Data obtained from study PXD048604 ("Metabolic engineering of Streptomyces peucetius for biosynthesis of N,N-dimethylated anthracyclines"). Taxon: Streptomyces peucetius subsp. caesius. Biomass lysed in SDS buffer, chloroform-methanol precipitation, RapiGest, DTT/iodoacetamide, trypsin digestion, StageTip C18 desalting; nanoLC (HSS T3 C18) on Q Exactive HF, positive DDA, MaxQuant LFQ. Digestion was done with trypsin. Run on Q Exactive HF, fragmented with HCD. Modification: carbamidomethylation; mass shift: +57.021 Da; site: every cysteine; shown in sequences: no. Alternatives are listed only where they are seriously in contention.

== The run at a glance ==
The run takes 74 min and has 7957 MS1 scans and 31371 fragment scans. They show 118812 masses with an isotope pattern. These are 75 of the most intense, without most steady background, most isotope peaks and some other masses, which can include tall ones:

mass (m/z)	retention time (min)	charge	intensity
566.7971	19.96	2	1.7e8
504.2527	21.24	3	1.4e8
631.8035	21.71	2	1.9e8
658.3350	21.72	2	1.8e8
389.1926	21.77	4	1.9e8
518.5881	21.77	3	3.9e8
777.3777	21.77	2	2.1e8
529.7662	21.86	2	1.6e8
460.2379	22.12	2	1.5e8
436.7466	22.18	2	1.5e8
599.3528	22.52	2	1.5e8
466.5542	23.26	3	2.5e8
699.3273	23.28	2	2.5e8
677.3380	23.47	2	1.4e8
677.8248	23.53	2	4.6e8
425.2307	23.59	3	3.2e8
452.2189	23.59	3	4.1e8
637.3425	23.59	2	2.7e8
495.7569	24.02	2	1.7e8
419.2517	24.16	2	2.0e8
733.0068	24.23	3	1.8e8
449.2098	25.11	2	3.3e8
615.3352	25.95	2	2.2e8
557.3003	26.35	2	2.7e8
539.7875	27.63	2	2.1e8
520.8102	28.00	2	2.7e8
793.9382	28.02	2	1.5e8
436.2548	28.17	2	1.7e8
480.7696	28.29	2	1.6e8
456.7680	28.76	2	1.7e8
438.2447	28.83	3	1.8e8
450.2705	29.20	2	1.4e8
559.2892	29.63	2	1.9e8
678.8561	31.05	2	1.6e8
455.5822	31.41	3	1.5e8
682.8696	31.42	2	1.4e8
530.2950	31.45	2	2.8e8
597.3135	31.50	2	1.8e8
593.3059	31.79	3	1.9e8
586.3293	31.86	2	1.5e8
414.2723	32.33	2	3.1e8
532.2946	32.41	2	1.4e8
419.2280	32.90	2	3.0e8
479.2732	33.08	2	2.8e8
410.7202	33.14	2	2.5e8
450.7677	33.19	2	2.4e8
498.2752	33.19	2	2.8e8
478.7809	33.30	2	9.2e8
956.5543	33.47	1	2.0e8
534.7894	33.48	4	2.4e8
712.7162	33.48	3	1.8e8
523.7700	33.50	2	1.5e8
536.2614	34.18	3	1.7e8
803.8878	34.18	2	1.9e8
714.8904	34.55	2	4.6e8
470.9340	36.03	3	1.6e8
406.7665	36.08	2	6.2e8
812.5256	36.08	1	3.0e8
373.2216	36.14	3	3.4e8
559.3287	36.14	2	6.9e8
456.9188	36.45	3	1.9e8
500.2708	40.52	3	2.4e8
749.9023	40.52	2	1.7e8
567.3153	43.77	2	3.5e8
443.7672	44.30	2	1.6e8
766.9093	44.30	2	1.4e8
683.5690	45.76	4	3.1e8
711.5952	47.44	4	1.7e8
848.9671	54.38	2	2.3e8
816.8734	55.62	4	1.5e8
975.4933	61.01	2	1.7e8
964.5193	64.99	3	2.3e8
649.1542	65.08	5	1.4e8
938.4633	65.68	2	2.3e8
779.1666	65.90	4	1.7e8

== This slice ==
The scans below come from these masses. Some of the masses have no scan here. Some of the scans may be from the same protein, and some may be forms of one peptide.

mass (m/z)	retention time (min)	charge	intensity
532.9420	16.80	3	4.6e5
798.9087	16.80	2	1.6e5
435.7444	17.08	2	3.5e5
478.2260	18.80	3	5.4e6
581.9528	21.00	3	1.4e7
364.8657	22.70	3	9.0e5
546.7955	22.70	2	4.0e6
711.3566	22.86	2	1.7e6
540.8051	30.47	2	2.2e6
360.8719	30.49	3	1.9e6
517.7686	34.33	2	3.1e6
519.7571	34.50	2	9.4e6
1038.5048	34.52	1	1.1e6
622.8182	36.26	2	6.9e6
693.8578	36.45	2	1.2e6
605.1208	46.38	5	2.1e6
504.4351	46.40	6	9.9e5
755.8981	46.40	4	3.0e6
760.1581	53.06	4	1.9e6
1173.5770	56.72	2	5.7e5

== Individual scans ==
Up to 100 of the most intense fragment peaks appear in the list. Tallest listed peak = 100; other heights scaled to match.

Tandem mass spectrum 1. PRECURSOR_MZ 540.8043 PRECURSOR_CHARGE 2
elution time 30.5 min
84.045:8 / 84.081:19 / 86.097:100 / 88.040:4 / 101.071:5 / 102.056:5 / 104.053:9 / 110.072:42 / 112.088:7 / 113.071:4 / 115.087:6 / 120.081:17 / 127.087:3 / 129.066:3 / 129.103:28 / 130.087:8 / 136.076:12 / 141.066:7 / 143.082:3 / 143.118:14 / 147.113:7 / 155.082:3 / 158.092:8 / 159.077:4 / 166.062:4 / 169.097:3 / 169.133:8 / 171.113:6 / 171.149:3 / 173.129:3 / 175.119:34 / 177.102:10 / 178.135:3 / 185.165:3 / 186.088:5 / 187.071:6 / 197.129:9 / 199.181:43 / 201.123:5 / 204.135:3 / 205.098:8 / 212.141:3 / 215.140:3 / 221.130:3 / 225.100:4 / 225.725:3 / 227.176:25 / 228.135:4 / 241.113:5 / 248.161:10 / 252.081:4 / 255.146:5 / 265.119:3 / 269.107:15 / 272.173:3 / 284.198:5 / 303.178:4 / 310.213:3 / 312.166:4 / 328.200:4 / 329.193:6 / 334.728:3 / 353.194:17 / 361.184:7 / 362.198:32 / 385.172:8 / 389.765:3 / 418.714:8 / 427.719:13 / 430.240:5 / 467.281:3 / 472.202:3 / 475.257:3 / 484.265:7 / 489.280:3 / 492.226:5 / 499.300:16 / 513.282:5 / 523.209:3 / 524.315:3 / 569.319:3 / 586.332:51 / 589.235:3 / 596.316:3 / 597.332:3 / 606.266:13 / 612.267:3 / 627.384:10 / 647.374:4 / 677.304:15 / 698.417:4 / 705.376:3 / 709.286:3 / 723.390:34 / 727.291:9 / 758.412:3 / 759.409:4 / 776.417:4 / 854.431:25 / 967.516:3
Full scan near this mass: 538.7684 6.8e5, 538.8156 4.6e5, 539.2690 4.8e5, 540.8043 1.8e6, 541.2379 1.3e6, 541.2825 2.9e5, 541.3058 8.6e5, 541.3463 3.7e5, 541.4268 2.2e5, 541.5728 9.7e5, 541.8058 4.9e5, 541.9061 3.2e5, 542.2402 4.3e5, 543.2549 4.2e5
Peak identities:
* 175.119 = y1+
* 272.173 = y2+
* 329.193 = y3+
* 499.300 = y5+
* 586.332 = y6+
* 723.390 = y7+
* 362.198 = y7++
* 854.431 = y8+
* 427.719 = y8++
* 967.516 = y9+
* 484.265 = y9++
* 227.176 = b2+
* 158.092 = y1-NH3+
* 255.146 = y2-NH3+
* 312.166 = y3-NH3+
* 705.376 = y7-H2O+
* 353.194 = y7-H2O++
* 418.714 = y8-H2O++
* 475.257 = y9-H2O++
* 199.181 = a2+
* 127.087 = GP-CO internal
* 143.118 = GI-CO internal
* 155.082 = GP internal
* 171.113 = GI internal
* 225.100 = HS internal
* 228.135 = GIG internal
* 241.113 = MH-CO internal
* 269.107 = MH internal
* 86.097 = immonium L/I
* 104.053 = immonium M
* 110.072 = immonium H
* 112.088 = immonium R-NH3
Peptide call: LLMHSGIGPR (99%)
From: GMC family oxidoreductase N-terminal domain-containing protein (OGH68_22450, A0ABY6IAR3)

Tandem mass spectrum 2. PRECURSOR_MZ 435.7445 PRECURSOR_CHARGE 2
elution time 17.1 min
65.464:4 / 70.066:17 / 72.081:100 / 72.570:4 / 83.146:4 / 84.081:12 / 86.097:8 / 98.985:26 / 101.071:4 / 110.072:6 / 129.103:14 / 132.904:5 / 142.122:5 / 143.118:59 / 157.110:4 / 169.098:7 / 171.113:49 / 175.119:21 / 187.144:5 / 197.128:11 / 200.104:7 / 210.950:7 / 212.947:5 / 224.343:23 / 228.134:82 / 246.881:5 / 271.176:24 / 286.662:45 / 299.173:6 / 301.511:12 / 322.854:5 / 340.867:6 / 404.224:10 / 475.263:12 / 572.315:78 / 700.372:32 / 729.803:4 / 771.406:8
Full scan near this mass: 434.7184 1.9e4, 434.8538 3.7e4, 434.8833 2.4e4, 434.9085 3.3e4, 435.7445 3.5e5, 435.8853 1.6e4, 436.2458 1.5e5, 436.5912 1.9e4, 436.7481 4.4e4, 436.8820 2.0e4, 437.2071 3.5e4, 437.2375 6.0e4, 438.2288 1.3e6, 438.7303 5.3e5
Peak identities:
* 175.119 = y1+
* 404.224 = y4+
* 475.263 = y5+
* 572.315 = y6+
* 286.662 = y6++
* 700.372 = y8+
* 771.406 = y9+
* 171.113 = b2+
* 228.134 = b3+
* 299.173 = b4+
* 157.110 = y1-H2O+
* 143.118 = a2+
* 271.176 = a4+
* 169.098 = AP internal
* 200.104 = AGA internal
* 70.066 = immonium P
* 72.081 = immonium V
Peptide call: VAGAPATGAR (99%)

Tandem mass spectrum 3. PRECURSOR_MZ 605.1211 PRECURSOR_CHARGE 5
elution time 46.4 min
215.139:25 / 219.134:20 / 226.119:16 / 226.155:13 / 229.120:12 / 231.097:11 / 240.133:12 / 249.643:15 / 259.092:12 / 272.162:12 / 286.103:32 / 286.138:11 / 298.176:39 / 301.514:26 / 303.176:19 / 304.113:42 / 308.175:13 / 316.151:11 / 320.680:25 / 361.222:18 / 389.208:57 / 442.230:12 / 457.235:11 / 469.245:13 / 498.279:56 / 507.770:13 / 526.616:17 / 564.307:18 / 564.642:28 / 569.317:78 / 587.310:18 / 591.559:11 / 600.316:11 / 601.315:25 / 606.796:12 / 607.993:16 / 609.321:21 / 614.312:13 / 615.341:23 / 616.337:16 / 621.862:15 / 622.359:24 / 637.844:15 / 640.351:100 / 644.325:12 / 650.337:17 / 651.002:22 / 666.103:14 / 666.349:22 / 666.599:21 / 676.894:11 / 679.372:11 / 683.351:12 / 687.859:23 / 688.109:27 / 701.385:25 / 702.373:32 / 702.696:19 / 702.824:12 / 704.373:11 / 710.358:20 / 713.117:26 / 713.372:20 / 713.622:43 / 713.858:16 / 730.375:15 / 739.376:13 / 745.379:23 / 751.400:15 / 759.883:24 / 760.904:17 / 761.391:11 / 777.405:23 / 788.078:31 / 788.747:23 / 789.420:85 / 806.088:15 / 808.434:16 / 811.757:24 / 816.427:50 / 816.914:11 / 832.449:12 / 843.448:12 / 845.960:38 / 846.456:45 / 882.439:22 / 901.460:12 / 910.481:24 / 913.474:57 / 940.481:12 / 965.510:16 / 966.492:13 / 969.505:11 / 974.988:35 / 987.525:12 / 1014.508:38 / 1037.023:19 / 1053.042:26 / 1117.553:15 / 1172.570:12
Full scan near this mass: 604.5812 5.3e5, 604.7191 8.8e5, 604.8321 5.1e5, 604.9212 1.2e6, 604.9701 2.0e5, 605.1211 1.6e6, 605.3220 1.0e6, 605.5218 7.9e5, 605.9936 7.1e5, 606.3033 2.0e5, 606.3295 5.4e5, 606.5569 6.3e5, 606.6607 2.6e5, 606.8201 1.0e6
Peak identities:
* 361.222 = y3+
* 498.279 = y4+
* 249.643 = y4++
* 569.317 = y5+
* 640.351 = y6+
* 320.680 = y6++
* 777.405 = y7+
* 389.208 = y7++
* 621.862 = y11++
* 679.372 = y12++
* 760.904 = y13++
* 789.420 = y14++
* 526.616 = y14+++
* 845.960 = y15++
* 564.307 = y15+++
* 910.481 = y16++
* 974.988 = y17++
* 650.337 = y17+++
* 683.351 = y18+++
* 1053.042 = y19++
* 702.373 = y19+++
* 1117.553 = y20++
* 745.379 = y20+++
* 788.078 = y21+++
* 811.757 = y22+++
* 272.162 = b3+
* 587.310 = b6+
* 901.460 = y16-H2O++
* 966.492 = y17-NH3++
* 713.372 = b14-NH3++
* 601.315 = precursor-NH3^5
* 215.139 = LT internal
* 229.120 = DI internal
* 231.097 = EE-CO internal
* 259.092 = EE internal
* 286.103 = TSD-H2O internal
* 286.138 = EGV internal
* 304.113 = TSD internal
* 316.151 = SDI internal
* 564.642 = y15+++ iso1
* 622.359 = y11++ iso1
* 846.456 = y15++ iso1
Peptide call: GLTSDIAKEGVEELGYDRVPLHAAHSVR with an M+2 precursor (99%)

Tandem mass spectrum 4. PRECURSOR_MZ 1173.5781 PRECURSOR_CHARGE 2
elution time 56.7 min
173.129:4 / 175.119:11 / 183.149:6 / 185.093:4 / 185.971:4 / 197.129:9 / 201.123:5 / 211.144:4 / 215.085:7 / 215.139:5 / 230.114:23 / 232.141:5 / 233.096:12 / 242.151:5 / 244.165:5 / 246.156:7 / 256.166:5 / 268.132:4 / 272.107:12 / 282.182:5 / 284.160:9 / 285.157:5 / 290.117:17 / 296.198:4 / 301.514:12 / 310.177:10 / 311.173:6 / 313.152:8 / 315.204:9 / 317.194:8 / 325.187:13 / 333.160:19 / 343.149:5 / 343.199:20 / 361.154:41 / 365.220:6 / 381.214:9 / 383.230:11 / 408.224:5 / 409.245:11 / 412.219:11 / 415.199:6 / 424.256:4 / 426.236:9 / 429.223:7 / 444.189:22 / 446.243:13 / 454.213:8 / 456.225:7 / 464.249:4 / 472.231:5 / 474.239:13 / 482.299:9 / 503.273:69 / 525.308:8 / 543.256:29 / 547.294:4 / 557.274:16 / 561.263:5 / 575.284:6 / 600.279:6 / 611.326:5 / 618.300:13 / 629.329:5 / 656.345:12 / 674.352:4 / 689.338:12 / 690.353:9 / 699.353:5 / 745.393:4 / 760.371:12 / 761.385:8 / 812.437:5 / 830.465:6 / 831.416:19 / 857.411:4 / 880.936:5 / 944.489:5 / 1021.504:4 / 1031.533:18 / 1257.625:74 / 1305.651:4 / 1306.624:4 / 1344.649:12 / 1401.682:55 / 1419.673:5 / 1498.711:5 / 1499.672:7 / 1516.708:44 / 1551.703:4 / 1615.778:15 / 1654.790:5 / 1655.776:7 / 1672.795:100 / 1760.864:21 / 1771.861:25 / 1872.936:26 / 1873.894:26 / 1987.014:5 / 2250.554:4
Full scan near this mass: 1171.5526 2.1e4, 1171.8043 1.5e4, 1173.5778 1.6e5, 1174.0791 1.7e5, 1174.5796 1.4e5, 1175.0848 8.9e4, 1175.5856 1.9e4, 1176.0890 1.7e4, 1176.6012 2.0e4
Peak identities:
* 175.119 = y1+
* 246.156 = y2+
* 317.194 = y3+
* 503.273 = y4+
* 618.300 = y5+
* 689.338 = y6+
* 760.371 = y7+
* 831.416 = y8+
* 944.489 = y9+
* 1031.533 = y10+
* 1257.625 = y12+
* 1344.649 = y13+
* 1401.682 = y14+
* 1516.708 = y15+
* 1615.778 = y16+
* 1672.795 = y17+
* 1771.861 = y18+
* 1872.936 = y19+
* 233.096 = b2+
* 290.117 = b3+
* 361.154 = b4+
* 474.239 = b5+
* 575.284 = b6+
* 674.352 = b7+
* 1498.711 = y15-H2O+
* 1499.672 = y15-NH3+
* 1654.790 = y17-H2O+
* 1655.776 = y17-NH3+
* 215.085 = b2-H2O+
* 272.107 = b3-H2O+
* 343.149 = b4-H2O+
* 456.225 = b5-H2O+
* 557.274 = b6-H2O+
* 656.345 = b7-H2O+
* 812.437 = b9-H2O+
* 333.160 = a4+
* 446.243 = a5+
* 547.294 = a6+
* 173.129 = TV-CO internal
* 185.093 = SP internal
* 197.129 = IT-H2O internal
* 201.123 = TV internal
* 215.139 = IT internal
* 230.114 = TGA internal
* 242.151 = GAI internal
* 256.166 = VGV internal
* 343.199 = TGAI internal
* 444.189 = AADW internal
Peptide call: MTGAITVGVDGSPESLAAADWAAR (99%)

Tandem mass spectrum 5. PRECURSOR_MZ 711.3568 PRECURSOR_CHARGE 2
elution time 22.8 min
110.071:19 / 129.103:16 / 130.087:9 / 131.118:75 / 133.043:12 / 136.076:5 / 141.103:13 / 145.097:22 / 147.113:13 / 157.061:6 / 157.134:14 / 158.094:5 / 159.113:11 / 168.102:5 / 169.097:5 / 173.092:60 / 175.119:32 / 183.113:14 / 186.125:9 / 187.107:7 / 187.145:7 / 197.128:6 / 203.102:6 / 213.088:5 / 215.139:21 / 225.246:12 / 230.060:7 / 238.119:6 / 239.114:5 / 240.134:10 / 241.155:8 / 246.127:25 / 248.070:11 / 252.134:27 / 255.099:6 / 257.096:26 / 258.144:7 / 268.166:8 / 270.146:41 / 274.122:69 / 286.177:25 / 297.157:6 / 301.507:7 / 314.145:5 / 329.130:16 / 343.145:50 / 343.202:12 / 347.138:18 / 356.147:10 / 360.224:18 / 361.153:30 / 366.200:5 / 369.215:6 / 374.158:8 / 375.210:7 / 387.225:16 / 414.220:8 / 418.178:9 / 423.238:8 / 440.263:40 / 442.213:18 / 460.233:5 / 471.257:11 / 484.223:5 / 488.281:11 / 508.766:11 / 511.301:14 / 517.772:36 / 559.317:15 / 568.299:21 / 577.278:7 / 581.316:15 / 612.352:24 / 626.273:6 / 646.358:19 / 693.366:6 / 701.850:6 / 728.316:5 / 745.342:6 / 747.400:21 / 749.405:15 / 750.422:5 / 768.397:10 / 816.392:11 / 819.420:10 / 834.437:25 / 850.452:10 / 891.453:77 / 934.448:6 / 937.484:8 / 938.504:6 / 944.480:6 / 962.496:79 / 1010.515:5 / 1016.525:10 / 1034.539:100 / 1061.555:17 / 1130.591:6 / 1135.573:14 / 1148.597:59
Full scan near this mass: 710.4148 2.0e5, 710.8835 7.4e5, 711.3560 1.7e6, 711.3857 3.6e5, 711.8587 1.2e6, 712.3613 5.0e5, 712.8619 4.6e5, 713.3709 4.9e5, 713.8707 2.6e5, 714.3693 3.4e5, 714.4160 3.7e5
Peak identities:
* 147.113 = y1+
* 360.224 = y3+
* 488.281 = y4+
* 559.317 = y5+
* 646.358 = y6+
* 747.400 = y7+
* 834.437 = y8+
* 891.453 = y9+
* 962.496 = y10+
* 1061.555 = y11+
* 1148.597 = y12+
* 274.122 = b2+
* 361.153 = b3+
* 934.448 = b10+
* 129.103 = y1-H2O+
* 130.087 = y1-NH3+
* 343.202 = y3-NH3+
* 471.257 = y4-NH3+
* 944.480 = y10-H2O+
* 1130.591 = y12-H2O+
* 343.145 = b3-H2O+
* 442.213 = b4-H2O+
* 246.127 = a2+
* 240.134 = SVA-H2O internal
* 258.144 = SVA internal
* 314.145 = AQN internal
* 329.130 = CSV-H2O internal
* 347.138 = CSV internal
* 418.178 = CSVA internal
* 133.043 = immonium C(cam)
Peptide call: LCSVAGSTSAQNVK (99%)

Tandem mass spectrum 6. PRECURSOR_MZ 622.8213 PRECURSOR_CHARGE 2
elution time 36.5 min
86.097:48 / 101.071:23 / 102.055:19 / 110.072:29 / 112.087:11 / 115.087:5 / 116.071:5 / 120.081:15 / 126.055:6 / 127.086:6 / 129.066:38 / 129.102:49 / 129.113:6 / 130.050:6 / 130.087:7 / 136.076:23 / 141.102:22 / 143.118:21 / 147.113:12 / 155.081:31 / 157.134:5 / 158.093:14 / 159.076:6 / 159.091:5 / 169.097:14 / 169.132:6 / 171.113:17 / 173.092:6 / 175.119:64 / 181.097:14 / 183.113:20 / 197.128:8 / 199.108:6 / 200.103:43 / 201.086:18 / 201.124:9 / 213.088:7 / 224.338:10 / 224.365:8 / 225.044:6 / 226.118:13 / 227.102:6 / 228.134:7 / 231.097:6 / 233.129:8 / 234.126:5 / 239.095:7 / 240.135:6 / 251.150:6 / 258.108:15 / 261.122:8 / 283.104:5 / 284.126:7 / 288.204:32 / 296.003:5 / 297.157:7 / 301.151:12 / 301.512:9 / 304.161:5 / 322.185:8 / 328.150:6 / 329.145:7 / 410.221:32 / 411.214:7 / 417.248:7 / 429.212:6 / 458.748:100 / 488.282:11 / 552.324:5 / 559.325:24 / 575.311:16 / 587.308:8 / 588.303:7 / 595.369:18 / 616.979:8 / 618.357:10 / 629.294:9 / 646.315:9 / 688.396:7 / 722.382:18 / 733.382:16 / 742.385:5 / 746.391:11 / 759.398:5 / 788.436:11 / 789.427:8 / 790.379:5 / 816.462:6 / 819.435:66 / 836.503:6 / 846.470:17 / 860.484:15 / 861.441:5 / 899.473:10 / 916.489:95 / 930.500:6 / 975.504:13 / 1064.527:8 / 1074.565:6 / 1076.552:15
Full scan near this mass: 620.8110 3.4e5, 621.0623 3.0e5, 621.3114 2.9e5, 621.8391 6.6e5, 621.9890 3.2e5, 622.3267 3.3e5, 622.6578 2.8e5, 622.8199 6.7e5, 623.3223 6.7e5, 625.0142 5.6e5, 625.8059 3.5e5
Peak identities:
* 175.119 = y1+
* 288.204 = y2+
* 417.248 = y3+
* 488.282 = y4+
* 559.325 = y5+
* 722.382 = y6+
* 819.435 = y7+
* 410.221 = y7++
* 916.489 = y8+
* 458.748 = y8++
* 129.066 = b2+
* 200.103 = b3+
* 329.145 = b4+
* 158.093 = y1-NH3+
* 899.473 = y8-NH3+
* 101.071 = a2+
* 301.151 = a4+
* 173.092 = AE-CO internal
* 199.108 = EP-CO internal
* 201.086 = AE internal
* 227.102 = EP internal
* 233.129 = PY-CO internal
* 258.108 = GAE internal
* 261.122 = PY internal
* 629.294 = PPYAAE internal
* 86.097 = immonium L/I
* 102.055 = immonium E
* 112.087 = immonium R-NH3
* 129.113 = immonium R
* 136.076 = immonium Y
Peptide call: AGAEPPYAAELR (99%)
Apparently also in the isolation window: GLGSNQIASLER/2 at m/z 622.84, with b2+ 171.113, b3+ 228.134, y2+ 304.161, b5+ 429.212, y5+ 575.311, y6+ 688.396, y7+ 816.462, y8+ 930.500

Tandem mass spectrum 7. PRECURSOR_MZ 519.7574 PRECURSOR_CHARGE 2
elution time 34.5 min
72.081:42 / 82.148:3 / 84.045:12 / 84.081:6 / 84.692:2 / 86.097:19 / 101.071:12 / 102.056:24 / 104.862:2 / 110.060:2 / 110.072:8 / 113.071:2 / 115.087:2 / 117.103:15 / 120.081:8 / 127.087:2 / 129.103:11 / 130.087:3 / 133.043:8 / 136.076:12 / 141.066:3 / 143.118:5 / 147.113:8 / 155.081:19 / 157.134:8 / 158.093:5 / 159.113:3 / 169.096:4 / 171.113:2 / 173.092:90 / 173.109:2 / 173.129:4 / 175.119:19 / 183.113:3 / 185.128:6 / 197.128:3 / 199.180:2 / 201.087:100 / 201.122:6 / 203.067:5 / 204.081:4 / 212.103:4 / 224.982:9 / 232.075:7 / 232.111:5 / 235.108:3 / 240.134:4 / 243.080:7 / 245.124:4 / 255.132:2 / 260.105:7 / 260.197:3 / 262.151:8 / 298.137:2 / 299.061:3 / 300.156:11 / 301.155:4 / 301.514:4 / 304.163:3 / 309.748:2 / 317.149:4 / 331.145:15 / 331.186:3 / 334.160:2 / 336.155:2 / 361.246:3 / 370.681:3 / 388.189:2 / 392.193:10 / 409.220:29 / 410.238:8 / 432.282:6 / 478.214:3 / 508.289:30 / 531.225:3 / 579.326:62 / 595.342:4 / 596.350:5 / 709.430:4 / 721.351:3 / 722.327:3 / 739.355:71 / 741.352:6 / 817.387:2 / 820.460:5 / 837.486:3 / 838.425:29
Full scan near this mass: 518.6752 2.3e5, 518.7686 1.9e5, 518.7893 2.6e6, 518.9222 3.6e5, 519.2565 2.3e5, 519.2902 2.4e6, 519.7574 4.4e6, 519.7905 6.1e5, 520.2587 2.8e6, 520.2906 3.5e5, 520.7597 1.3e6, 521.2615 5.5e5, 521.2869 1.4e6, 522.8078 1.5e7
Peak identities:
* 175.119 = y1+
* 262.151 = y2+
* 409.220 = y3+
* 508.289 = y4+
* 579.326 = y5+
* 739.355 = y6+
* 838.425 = y7+
* 201.087 = b2+
* 300.156 = b3+
* 531.225 = b5+
* 158.093 = y1-NH3+
* 245.124 = y2-NH3+
* 392.193 = y3-NH3+
* 721.351 = y6-H2O+
* 722.327 = y6-NH3+
* 173.092 = a2+
* 143.118 = AV-CO internal
* 171.113 = AV internal
* 204.081 = CA-CO internal
* 232.075 = CA internal
* 232.111 = VC-CO internal
* 235.108 = FS internal
* 260.105 = VC internal
* 331.145 = VCA internal
* 478.214 = CAVF internal
* 72.081 = immonium V
* 84.045 = immonium E-H2O
* 102.056 = immonium E
* 120.081 = immonium F
* 133.043 = immonium C(cam)
Peptide call: AEVCAVFSR (99%)

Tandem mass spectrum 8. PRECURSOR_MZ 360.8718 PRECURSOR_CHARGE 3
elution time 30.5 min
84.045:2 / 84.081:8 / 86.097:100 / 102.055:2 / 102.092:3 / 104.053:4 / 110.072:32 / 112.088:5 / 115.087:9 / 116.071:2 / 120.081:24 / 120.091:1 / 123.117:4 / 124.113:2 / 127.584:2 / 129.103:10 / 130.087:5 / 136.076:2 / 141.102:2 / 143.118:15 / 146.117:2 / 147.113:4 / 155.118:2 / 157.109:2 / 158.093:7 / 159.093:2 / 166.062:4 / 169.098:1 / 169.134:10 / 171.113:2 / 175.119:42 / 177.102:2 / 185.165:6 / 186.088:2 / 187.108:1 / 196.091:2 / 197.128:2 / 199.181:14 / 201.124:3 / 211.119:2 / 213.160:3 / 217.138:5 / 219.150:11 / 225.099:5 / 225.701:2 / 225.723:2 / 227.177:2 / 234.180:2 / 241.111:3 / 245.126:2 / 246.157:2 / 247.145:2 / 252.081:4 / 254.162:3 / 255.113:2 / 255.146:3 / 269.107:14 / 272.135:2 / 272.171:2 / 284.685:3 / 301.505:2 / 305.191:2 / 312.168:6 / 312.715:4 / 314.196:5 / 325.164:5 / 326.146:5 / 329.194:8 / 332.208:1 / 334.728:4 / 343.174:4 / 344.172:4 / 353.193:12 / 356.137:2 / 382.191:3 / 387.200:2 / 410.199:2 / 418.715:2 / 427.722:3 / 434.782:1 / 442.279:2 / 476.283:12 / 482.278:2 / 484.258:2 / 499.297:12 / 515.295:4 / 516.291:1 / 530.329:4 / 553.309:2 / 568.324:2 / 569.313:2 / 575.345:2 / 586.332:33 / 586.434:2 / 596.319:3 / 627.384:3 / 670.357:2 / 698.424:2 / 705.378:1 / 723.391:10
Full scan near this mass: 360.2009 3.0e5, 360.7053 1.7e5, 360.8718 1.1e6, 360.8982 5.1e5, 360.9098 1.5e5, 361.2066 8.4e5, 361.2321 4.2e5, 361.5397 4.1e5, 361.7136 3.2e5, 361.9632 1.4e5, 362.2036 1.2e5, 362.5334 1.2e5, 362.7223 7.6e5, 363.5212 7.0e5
Same neutral mass as scan 1, at another charge and at about the same time. Shared peaks include scan 1's y1+, y2+, y3+, y5+, y6+, y7+, y8++ and y9++.
Peak identities:
* 175.119 = y1+
* 272.171 = y2+
* 329.194 = y3+
* 442.279 = y4+
* 499.297 = y5+
* 586.332 = y6+
* 723.391 = y7+
* 427.722 = y8++
* 484.258 = y9++
* 227.177 = b2+
* 157.109 = y1-H2O+
* 158.093 = y1-NH3+
* 254.162 = y2-H2O+
* 255.146 = y2-NH3+
* 312.168 = y3-NH3+
* 482.278 = y5-NH3+
* 568.324 = y6-H2O+
* 569.313 = y6-NH3+
* 705.378 = y7-H2O+
* 353.193 = y7-H2O++
* 418.715 = y8-H2O++
* 199.181 = a2+
* 143.118 = GI-CO internal
* 171.113 = GI internal
* 225.099 = HS internal
* 241.111 = MH-CO internal
* 269.107 = MH internal
* 356.137 = MHS internal
* 382.191 = LMH internal
* 86.097 = immonium L/I
* 104.053 = immonium M
* 110.072 = immonium H
* 112.088 = immonium R-NH3
Peptide call: LLMHSGIGPR (99%)
From: GMC family oxidoreductase N-terminal domain-containing protein (OGH68_22450, A0ABY6IAR3)

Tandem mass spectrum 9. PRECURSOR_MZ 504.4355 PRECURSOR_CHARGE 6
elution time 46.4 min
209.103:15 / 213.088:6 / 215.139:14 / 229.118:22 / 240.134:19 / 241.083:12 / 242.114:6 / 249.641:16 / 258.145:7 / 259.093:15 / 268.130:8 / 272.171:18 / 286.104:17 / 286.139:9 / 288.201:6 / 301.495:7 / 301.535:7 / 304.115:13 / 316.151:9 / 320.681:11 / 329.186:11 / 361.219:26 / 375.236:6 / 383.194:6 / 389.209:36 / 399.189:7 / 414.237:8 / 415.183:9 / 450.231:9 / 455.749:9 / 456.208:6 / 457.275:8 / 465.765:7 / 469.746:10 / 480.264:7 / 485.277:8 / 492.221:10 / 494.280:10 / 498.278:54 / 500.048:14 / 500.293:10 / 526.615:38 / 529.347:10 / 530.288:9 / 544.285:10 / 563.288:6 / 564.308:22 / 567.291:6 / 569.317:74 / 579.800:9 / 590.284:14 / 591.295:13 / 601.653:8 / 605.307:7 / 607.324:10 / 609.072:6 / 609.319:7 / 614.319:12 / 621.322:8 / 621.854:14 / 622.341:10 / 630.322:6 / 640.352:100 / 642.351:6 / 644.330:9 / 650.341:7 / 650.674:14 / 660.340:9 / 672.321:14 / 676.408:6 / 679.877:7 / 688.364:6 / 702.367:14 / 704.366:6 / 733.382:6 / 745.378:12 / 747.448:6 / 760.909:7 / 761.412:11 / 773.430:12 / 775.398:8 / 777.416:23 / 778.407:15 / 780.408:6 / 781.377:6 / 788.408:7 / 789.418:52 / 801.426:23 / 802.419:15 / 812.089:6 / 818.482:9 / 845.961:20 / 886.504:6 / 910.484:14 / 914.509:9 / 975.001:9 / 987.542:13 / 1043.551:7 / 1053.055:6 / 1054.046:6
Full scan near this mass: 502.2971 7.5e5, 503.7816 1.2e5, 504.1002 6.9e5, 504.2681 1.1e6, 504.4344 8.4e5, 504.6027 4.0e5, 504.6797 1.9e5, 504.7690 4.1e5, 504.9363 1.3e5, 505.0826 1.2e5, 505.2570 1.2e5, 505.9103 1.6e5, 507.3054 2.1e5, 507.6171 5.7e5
Peak identities:
* 361.219 = y3+
* 498.278 = y4+
* 249.641 = y4++
* 569.317 = y5+
* 640.352 = y6+
* 320.681 = y6++
* 777.416 = y7+
* 389.209 = y7++
* 987.542 = y9+
* 494.280 = y9++
* 621.854 = y11++
* 760.909 = y13++
* 789.418 = y14++
* 526.615 = y14+++
* 845.961 = y15++
* 564.308 = y15+++
* 910.484 = y16++
* 607.324 = y16+++
* 975.001 = y17++
* 650.341 = y17+++
* 1053.055 = y19++
* 702.367 = y19+++
* 745.378 = y20+++
* 480.264 = y4-H2O+
* 622.341 = y6-H2O+
* 485.277 = y9-H2O++
* 780.408 = y14-H2O++
* 456.208 = b5-H2O+
* 209.103 = HA internal
* 215.139 = LT internal
* 229.118 = DI internal
* 240.134 = KE-H2O internal
* 241.083 = EE-H2O internal
* 258.145 = KE internal
* 259.093 = EE internal
* 268.130 = EGV-H2O internal
* 286.104 = TSD-H2O internal
* 286.139 = EGV internal
* 304.115 = TSD internal
* 316.151 = SDI internal
* 414.237 = KEGV internal
* 415.183 = EGVE internal
* 492.221 = GYDR internal
* 650.674 = y17+++ iso1
* 761.412 = y13++ iso1
Peptide call: GLTSDIAKEGVEELGYDRVPLHAAHSVR with an M+2 precursor (99%)

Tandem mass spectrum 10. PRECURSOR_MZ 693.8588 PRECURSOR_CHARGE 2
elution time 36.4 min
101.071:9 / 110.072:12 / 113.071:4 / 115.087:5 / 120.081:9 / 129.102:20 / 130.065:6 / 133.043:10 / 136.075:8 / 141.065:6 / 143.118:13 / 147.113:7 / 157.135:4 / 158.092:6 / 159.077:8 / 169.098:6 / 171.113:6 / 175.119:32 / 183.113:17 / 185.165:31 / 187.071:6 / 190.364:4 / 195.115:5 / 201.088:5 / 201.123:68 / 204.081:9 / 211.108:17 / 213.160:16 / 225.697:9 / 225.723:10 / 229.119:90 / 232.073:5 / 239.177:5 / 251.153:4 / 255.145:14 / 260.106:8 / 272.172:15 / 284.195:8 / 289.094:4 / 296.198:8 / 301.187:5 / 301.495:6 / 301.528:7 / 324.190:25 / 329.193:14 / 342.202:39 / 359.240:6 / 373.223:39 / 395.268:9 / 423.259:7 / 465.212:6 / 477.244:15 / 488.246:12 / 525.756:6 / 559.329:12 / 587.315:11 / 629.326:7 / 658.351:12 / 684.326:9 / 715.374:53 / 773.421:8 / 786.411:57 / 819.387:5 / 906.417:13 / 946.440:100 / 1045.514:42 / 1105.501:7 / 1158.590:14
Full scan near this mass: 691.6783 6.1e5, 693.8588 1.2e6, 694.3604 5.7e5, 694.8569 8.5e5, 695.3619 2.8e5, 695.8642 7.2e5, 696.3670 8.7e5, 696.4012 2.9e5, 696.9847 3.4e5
Peak identities:
* 175.119 = y1+
* 272.172 = y2+
* 373.223 = y3+
* 488.246 = y4+
* 587.315 = y5+
* 658.351 = y6+
* 715.374 = y7+
* 786.411 = y8+
* 946.440 = y9+
* 1045.514 = y10+
* 1158.590 = y11+
* 229.119 = b2+
* 342.202 = b3+
* 158.092 = y1-NH3+
* 255.145 = y2-NH3+
* 465.212 = y9-NH3++
* 211.108 = b2-H2O+
* 324.190 = b3-H2O+
* 423.259 = b4-H2O+
* 201.123 = a2+
* 185.165 = VL-CO internal
* 204.081 = CA-CO internal
* 213.160 = VL internal
* 232.073 = CA internal
* 260.106 = VC internal
* 133.043 = immonium C(cam)
Peptide call: EVLVCAGAVDTPR (99%)
From: GMC family oxidoreductase N-terminal domain-containing protein (OGH68_22450, A0ABY6IAR3)
Apparently also in the isolation window: GLIAQSTDEDALR/2 at m/z 694.86, with b2+ 171.113, b3+ 284.195, y3+ 359.240, y7+ 819.387, y8+ 906.417

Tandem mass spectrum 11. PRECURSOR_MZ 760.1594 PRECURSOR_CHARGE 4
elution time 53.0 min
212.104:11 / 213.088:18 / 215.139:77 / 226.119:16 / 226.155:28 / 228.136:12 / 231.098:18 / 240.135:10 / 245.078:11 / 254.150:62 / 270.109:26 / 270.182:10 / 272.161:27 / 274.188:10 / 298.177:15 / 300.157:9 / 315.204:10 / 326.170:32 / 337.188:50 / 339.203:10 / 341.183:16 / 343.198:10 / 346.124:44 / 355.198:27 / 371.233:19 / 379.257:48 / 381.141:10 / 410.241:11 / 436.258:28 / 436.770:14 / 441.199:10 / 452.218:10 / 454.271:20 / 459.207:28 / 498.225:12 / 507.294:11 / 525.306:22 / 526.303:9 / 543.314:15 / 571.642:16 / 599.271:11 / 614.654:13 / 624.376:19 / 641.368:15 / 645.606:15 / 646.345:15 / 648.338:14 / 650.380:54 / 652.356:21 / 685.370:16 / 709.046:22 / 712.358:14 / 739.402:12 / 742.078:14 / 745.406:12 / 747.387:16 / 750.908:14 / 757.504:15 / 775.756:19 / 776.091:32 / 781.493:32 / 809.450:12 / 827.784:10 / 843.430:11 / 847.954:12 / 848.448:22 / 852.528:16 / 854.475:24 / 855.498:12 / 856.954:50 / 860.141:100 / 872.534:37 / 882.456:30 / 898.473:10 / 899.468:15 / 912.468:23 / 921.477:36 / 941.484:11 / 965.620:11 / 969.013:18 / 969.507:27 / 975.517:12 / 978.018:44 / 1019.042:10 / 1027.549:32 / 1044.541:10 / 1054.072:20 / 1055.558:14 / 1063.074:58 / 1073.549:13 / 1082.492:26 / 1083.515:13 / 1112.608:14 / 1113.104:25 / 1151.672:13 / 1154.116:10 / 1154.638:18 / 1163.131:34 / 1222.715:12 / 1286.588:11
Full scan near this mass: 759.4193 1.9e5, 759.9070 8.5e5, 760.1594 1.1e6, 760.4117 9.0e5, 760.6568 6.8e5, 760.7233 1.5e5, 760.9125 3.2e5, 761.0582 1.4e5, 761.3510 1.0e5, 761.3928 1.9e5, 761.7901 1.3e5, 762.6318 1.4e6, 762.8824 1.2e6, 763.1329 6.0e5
Peak identities:
* 757.504 = y6+
* 379.257 = y6++
* 872.534 = y7+
* 436.770 = y7++
* 650.380 = y11++
* 856.954 = y16++
* 571.642 = y16+++
* 921.477 = y17++
* 614.654 = y17+++
* 978.018 = y18++
* 652.356 = y18+++
* 1027.549 = y19++
* 685.370 = y19+++
* 1063.074 = y20++
* 709.046 = y20+++
* 1112.608 = y21++
* 742.078 = y21+++
* 1163.131 = y22++
* 775.756 = y22+++
* 827.784 = y24+++
* 860.141 = y25+++
* 898.473 = y26+++
* 941.484 = y27+++
* 215.139 = b2+
* 459.207 = b4+
* 712.358 = b7+
* 912.468 = b9+
* 855.498 = y7-NH3+
* 641.368 = y11-H2O++
* 847.954 = y16-H2O++
* 848.448 = y16-NH3++
* 969.013 = y18-H2O++
* 969.507 = y18-NH3++
* 1019.042 = y19-NH3++
* 1054.072 = y20-H2O++
* 1154.116 = y22-H2O++
* 326.170 = b3-H2O+
* 441.199 = b4-H2O+
* 212.104 = GGP internal
* 213.088 = DP internal
* 231.098 = TE internal
* 245.078 = ED internal
* 254.150 = PGV internal
* 270.109 = DPG internal
* 270.182 = VAV internal
* 272.161 = TVA internal
* 300.157 = IEG internal
* 346.124 = TED internal
* 355.198 = PGVT internal
* 525.306 = PGVTVA internal
* 776.091 = y22+++ iso1
* 1113.104 = y21++ iso1
Peptide call: LTEDPGVTVAVIEGGPSDVGRDDVLTLRR with an M+1 precursor (99%)
From: GMC family oxidoreductase N-terminal domain-containing protein (OGH68_22450, A0ABY6IAR3)

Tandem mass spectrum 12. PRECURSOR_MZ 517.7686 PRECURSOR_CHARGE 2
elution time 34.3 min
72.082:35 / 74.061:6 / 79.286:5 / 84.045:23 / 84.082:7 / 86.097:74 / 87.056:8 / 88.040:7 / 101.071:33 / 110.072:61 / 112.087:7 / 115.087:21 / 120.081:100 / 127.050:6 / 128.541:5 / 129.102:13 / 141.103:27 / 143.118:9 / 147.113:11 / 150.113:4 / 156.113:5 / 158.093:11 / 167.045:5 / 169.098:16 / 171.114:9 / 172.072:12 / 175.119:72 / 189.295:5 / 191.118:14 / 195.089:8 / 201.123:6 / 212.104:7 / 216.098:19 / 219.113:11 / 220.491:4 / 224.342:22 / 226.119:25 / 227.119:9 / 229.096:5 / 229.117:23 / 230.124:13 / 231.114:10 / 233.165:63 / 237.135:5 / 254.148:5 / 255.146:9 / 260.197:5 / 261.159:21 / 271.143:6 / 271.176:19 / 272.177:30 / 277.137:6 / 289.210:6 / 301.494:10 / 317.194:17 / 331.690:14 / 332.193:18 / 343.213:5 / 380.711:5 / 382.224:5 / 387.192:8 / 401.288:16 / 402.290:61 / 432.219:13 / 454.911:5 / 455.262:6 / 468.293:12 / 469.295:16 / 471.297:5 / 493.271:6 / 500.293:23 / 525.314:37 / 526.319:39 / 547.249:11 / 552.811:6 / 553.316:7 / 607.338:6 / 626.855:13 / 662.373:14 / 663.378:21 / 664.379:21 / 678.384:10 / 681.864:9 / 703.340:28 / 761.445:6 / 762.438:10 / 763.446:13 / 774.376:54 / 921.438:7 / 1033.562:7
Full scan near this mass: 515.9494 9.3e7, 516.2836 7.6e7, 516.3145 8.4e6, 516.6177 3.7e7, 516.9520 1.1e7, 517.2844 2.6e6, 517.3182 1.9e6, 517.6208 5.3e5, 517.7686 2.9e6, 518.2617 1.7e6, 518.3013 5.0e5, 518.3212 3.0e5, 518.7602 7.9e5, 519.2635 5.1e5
Peak identities:
* 175.119 = y1+
* 317.194 = y3+
* 432.219 = y4+
* 547.249 = y5+
* 703.340 = y7+
* 774.376 = y8+
* 921.438 = y9+
* 261.159 = b2+
* 332.193 = b3+
* 158.093 = y1-NH3+
* 233.165 = a2+
* 72.082 = immonium V
* 86.097 = immonium L/I
* 88.040 = immonium D
* 112.087 = immonium R-NH3
* 120.081 = immonium F
Peptide call: LFAGVDDAAR (99%)

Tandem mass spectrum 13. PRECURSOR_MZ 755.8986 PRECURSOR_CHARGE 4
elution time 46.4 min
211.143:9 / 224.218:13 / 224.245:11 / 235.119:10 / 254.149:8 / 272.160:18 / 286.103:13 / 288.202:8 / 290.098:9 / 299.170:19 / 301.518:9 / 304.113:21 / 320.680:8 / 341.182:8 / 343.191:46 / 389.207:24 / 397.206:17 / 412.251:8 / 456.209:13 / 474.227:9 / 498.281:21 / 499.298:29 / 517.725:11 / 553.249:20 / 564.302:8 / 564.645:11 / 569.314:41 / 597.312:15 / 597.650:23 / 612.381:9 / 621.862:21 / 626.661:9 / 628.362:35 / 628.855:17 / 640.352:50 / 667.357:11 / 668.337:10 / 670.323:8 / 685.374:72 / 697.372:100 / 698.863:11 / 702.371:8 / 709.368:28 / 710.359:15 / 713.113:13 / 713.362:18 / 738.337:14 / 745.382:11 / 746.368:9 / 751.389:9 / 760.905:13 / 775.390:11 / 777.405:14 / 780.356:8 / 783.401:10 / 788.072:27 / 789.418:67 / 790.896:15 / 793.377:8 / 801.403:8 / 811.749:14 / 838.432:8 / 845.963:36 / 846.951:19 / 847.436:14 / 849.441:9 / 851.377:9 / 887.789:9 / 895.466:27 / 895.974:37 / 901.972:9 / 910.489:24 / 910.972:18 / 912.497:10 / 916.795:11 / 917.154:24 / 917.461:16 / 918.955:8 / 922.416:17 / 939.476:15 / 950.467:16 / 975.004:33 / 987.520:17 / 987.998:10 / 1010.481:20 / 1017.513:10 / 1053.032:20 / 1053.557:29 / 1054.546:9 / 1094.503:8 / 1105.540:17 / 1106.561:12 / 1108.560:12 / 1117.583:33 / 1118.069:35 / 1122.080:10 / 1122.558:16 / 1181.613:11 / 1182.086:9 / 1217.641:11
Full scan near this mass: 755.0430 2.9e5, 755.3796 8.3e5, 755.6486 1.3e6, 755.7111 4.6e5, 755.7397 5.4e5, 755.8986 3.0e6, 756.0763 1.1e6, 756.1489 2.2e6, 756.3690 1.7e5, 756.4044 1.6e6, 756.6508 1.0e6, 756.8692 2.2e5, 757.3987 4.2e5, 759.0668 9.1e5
Peak identities:
* 498.281 = y4+
* 569.314 = y5+
* 640.352 = y6+
* 320.680 = y6++
* 777.405 = y7+
* 389.207 = y7++
* 621.862 = y11++
* 760.905 = y13++
* 789.418 = y14++
* 845.963 = y15++
* 564.302 = y15+++
* 910.489 = y16++
* 975.004 = y17++
* 1053.032 = y19++
* 702.371 = y19+++
* 1117.583 = y20++
* 745.382 = y20+++
* 1181.613 = y21++
* 788.072 = y21+++
* 811.749 = y22+++
* 849.441 = y23+++
* 887.789 = y24+++
* 916.795 = y25+++
* 713.113 = y26++++
* 272.160 = b3+
* 474.227 = b5+
* 1122.080 = b21++
* 901.972 = y16-NH3++
* 1108.560 = y20-H2O++
* 254.149 = b3-H2O+
* 341.182 = b4-H2O+
* 456.209 = b5-H2O+
* 1053.557 = b11-H2O+
* 1054.546 = b11-NH3+
* 713.362 = b14-NH3++
* 1182.086 = b22-NH3++
* 751.389 = precursor-NH3++++
* 286.103 = TSD-H2O internal
* 304.113 = TSD internal
Peptide call: GLTSDIAKEGVEELGYDRVPLHAAHSVR with an M+1 precursor (99%)

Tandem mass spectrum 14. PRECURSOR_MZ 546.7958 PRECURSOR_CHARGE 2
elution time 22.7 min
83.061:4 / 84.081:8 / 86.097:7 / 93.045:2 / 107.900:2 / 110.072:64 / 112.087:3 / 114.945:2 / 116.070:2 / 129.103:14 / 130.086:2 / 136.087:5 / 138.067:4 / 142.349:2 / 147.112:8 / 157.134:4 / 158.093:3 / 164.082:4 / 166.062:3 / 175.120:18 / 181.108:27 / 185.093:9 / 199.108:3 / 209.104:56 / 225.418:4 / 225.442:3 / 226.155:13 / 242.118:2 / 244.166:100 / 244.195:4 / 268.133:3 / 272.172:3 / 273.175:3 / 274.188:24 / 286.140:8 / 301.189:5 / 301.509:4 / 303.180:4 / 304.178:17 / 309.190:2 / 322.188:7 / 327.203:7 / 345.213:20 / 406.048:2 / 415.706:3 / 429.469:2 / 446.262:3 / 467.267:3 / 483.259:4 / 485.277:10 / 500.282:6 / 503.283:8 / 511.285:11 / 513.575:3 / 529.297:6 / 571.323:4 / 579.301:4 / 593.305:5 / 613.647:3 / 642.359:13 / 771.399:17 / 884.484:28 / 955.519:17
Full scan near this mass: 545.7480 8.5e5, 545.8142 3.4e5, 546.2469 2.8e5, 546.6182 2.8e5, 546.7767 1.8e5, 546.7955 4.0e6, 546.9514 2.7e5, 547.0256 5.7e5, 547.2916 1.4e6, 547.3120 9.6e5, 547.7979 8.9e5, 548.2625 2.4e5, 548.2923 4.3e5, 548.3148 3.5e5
Peak identities:
* 175.120 = y1+
* 274.188 = y2+
* 500.282 = y4+
* 571.323 = y5+
* 642.359 = y6+
* 771.399 = y7+
* 884.484 = y8+
* 955.519 = y9+
* 209.104 = b2+
* 322.188 = b3+
* 593.305 = b6+
* 158.093 = y1-NH3+
* 483.259 = y4-NH3+
* 304.178 = b3-H2O+
* 181.108 = a2+
* 86.097 = immonium L/I
* 110.072 = immonium H
* 112.087 = immonium R-NH3
Peptide call: HAIEAAPEVR (99%)

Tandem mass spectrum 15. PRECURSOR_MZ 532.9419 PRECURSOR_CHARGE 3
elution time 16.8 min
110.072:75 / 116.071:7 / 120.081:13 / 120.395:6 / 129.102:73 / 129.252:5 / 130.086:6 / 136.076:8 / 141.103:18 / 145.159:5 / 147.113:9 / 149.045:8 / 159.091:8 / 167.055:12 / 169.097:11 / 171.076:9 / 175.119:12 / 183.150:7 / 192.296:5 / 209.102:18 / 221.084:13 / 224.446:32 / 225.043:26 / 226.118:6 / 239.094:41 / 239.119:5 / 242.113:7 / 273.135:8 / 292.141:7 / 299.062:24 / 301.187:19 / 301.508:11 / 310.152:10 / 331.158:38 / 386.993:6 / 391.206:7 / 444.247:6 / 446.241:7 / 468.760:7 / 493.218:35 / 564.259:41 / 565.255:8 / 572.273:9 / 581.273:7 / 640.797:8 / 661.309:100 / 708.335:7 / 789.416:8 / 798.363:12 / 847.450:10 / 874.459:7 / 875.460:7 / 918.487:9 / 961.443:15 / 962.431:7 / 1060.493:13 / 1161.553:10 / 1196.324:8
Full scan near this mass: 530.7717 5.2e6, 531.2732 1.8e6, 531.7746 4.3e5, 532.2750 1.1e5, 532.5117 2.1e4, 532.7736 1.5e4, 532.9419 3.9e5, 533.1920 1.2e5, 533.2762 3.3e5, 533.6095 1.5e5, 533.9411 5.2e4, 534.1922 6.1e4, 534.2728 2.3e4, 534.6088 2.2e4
Peak identities:
* 175.119 = y1+
* 493.218 = y4+
* 564.259 = y5+
* 661.309 = y6+
* 331.158 = y6++
* 798.363 = y7+
* 961.443 = y8+
* 1060.493 = y9+
* 1161.553 = y10+
* 581.273 = y10++
* 468.760 = b8++
* 572.273 = y10-H2O++
* 640.797 = y11-H2O++
* 141.103 = b3-H2O++
* 918.487 = b8-H2O+
* 169.097 = PA internal
* 209.102 = AH internal
* 226.118 = PAG internal
* 292.141 = AHT-H2O internal
* 310.152 = AHT internal
* 110.072 = immonium H
* 136.076 = immonium Y
Peptide call: KVAHTVYHPAGTCR (99%)
From: GMC family oxidoreductase N-terminal domain-containing protein (OGH68_22450, A0ABY6IAR3)

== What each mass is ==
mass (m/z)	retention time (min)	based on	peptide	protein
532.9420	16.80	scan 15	KVAHTVYHPAGTCR	GMC family oxidoreductase N-terminal domain-containing protein (A0ABY6IAR3)
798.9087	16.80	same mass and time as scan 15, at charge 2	KVAHTVYHPAGTCR	GMC family oxidoreductase N-terminal domain-containing protein (A0ABY6IAR3)
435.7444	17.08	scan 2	VAGAPATGAR	-
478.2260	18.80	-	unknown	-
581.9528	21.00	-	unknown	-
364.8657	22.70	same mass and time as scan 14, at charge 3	HAIEAAPEVR	-
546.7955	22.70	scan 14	HAIEAAPEVR	-
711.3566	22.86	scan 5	LCSVAGSTSAQNVK	-
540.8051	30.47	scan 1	LLMHSGIGPR	GMC family oxidoreductase N-terminal domain-containing protein (A0ABY6IAR3)
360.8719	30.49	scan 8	LLMHSGIGPR	GMC family oxidoreductase N-terminal domain-containing protein (A0ABY6IAR3)
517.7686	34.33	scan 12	LFAGVDDAAR	-
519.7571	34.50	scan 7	AEVCAVFSR	-
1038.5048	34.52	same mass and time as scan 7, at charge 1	AEVCAVFSR	-
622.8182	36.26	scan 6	AGAEPPYAAELR	-
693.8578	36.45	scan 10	EVLVCAGAVDTPR	GMC family oxidoreductase N-terminal domain-containing protein (A0ABY6IAR3)
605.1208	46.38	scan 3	GLTSDIAKEGVEELGYDRVPLHAAHSVR with an M+2 precursor	-
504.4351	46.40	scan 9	GLTSDIAKEGVEELGYDRVPLHAAHSVR with an M+2 precursor	-
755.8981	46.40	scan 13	GLTSDIAKEGVEELGYDRVPLHAAHSVR with an M+1 precursor	-
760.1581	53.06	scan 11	LTEDPGVTVAVIEGGPSDVGRDDVLTLRR with an M+1 precursor	GMC family oxidoreductase N-terminal domain-containing protein (A0ABY6IAR3)
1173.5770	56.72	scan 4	MTGAITVGVDGSPESLAAADWAAR	-

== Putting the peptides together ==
- Scans 1, 8, 10, 11 and 15: 4 peptides of GMC family oxidoreductase N-terminal domain-containing protein (OGH68_22450, A0ABY6IAR3). These scans cover residues 26-54, 242-264 and 437-450 of its 515 residues.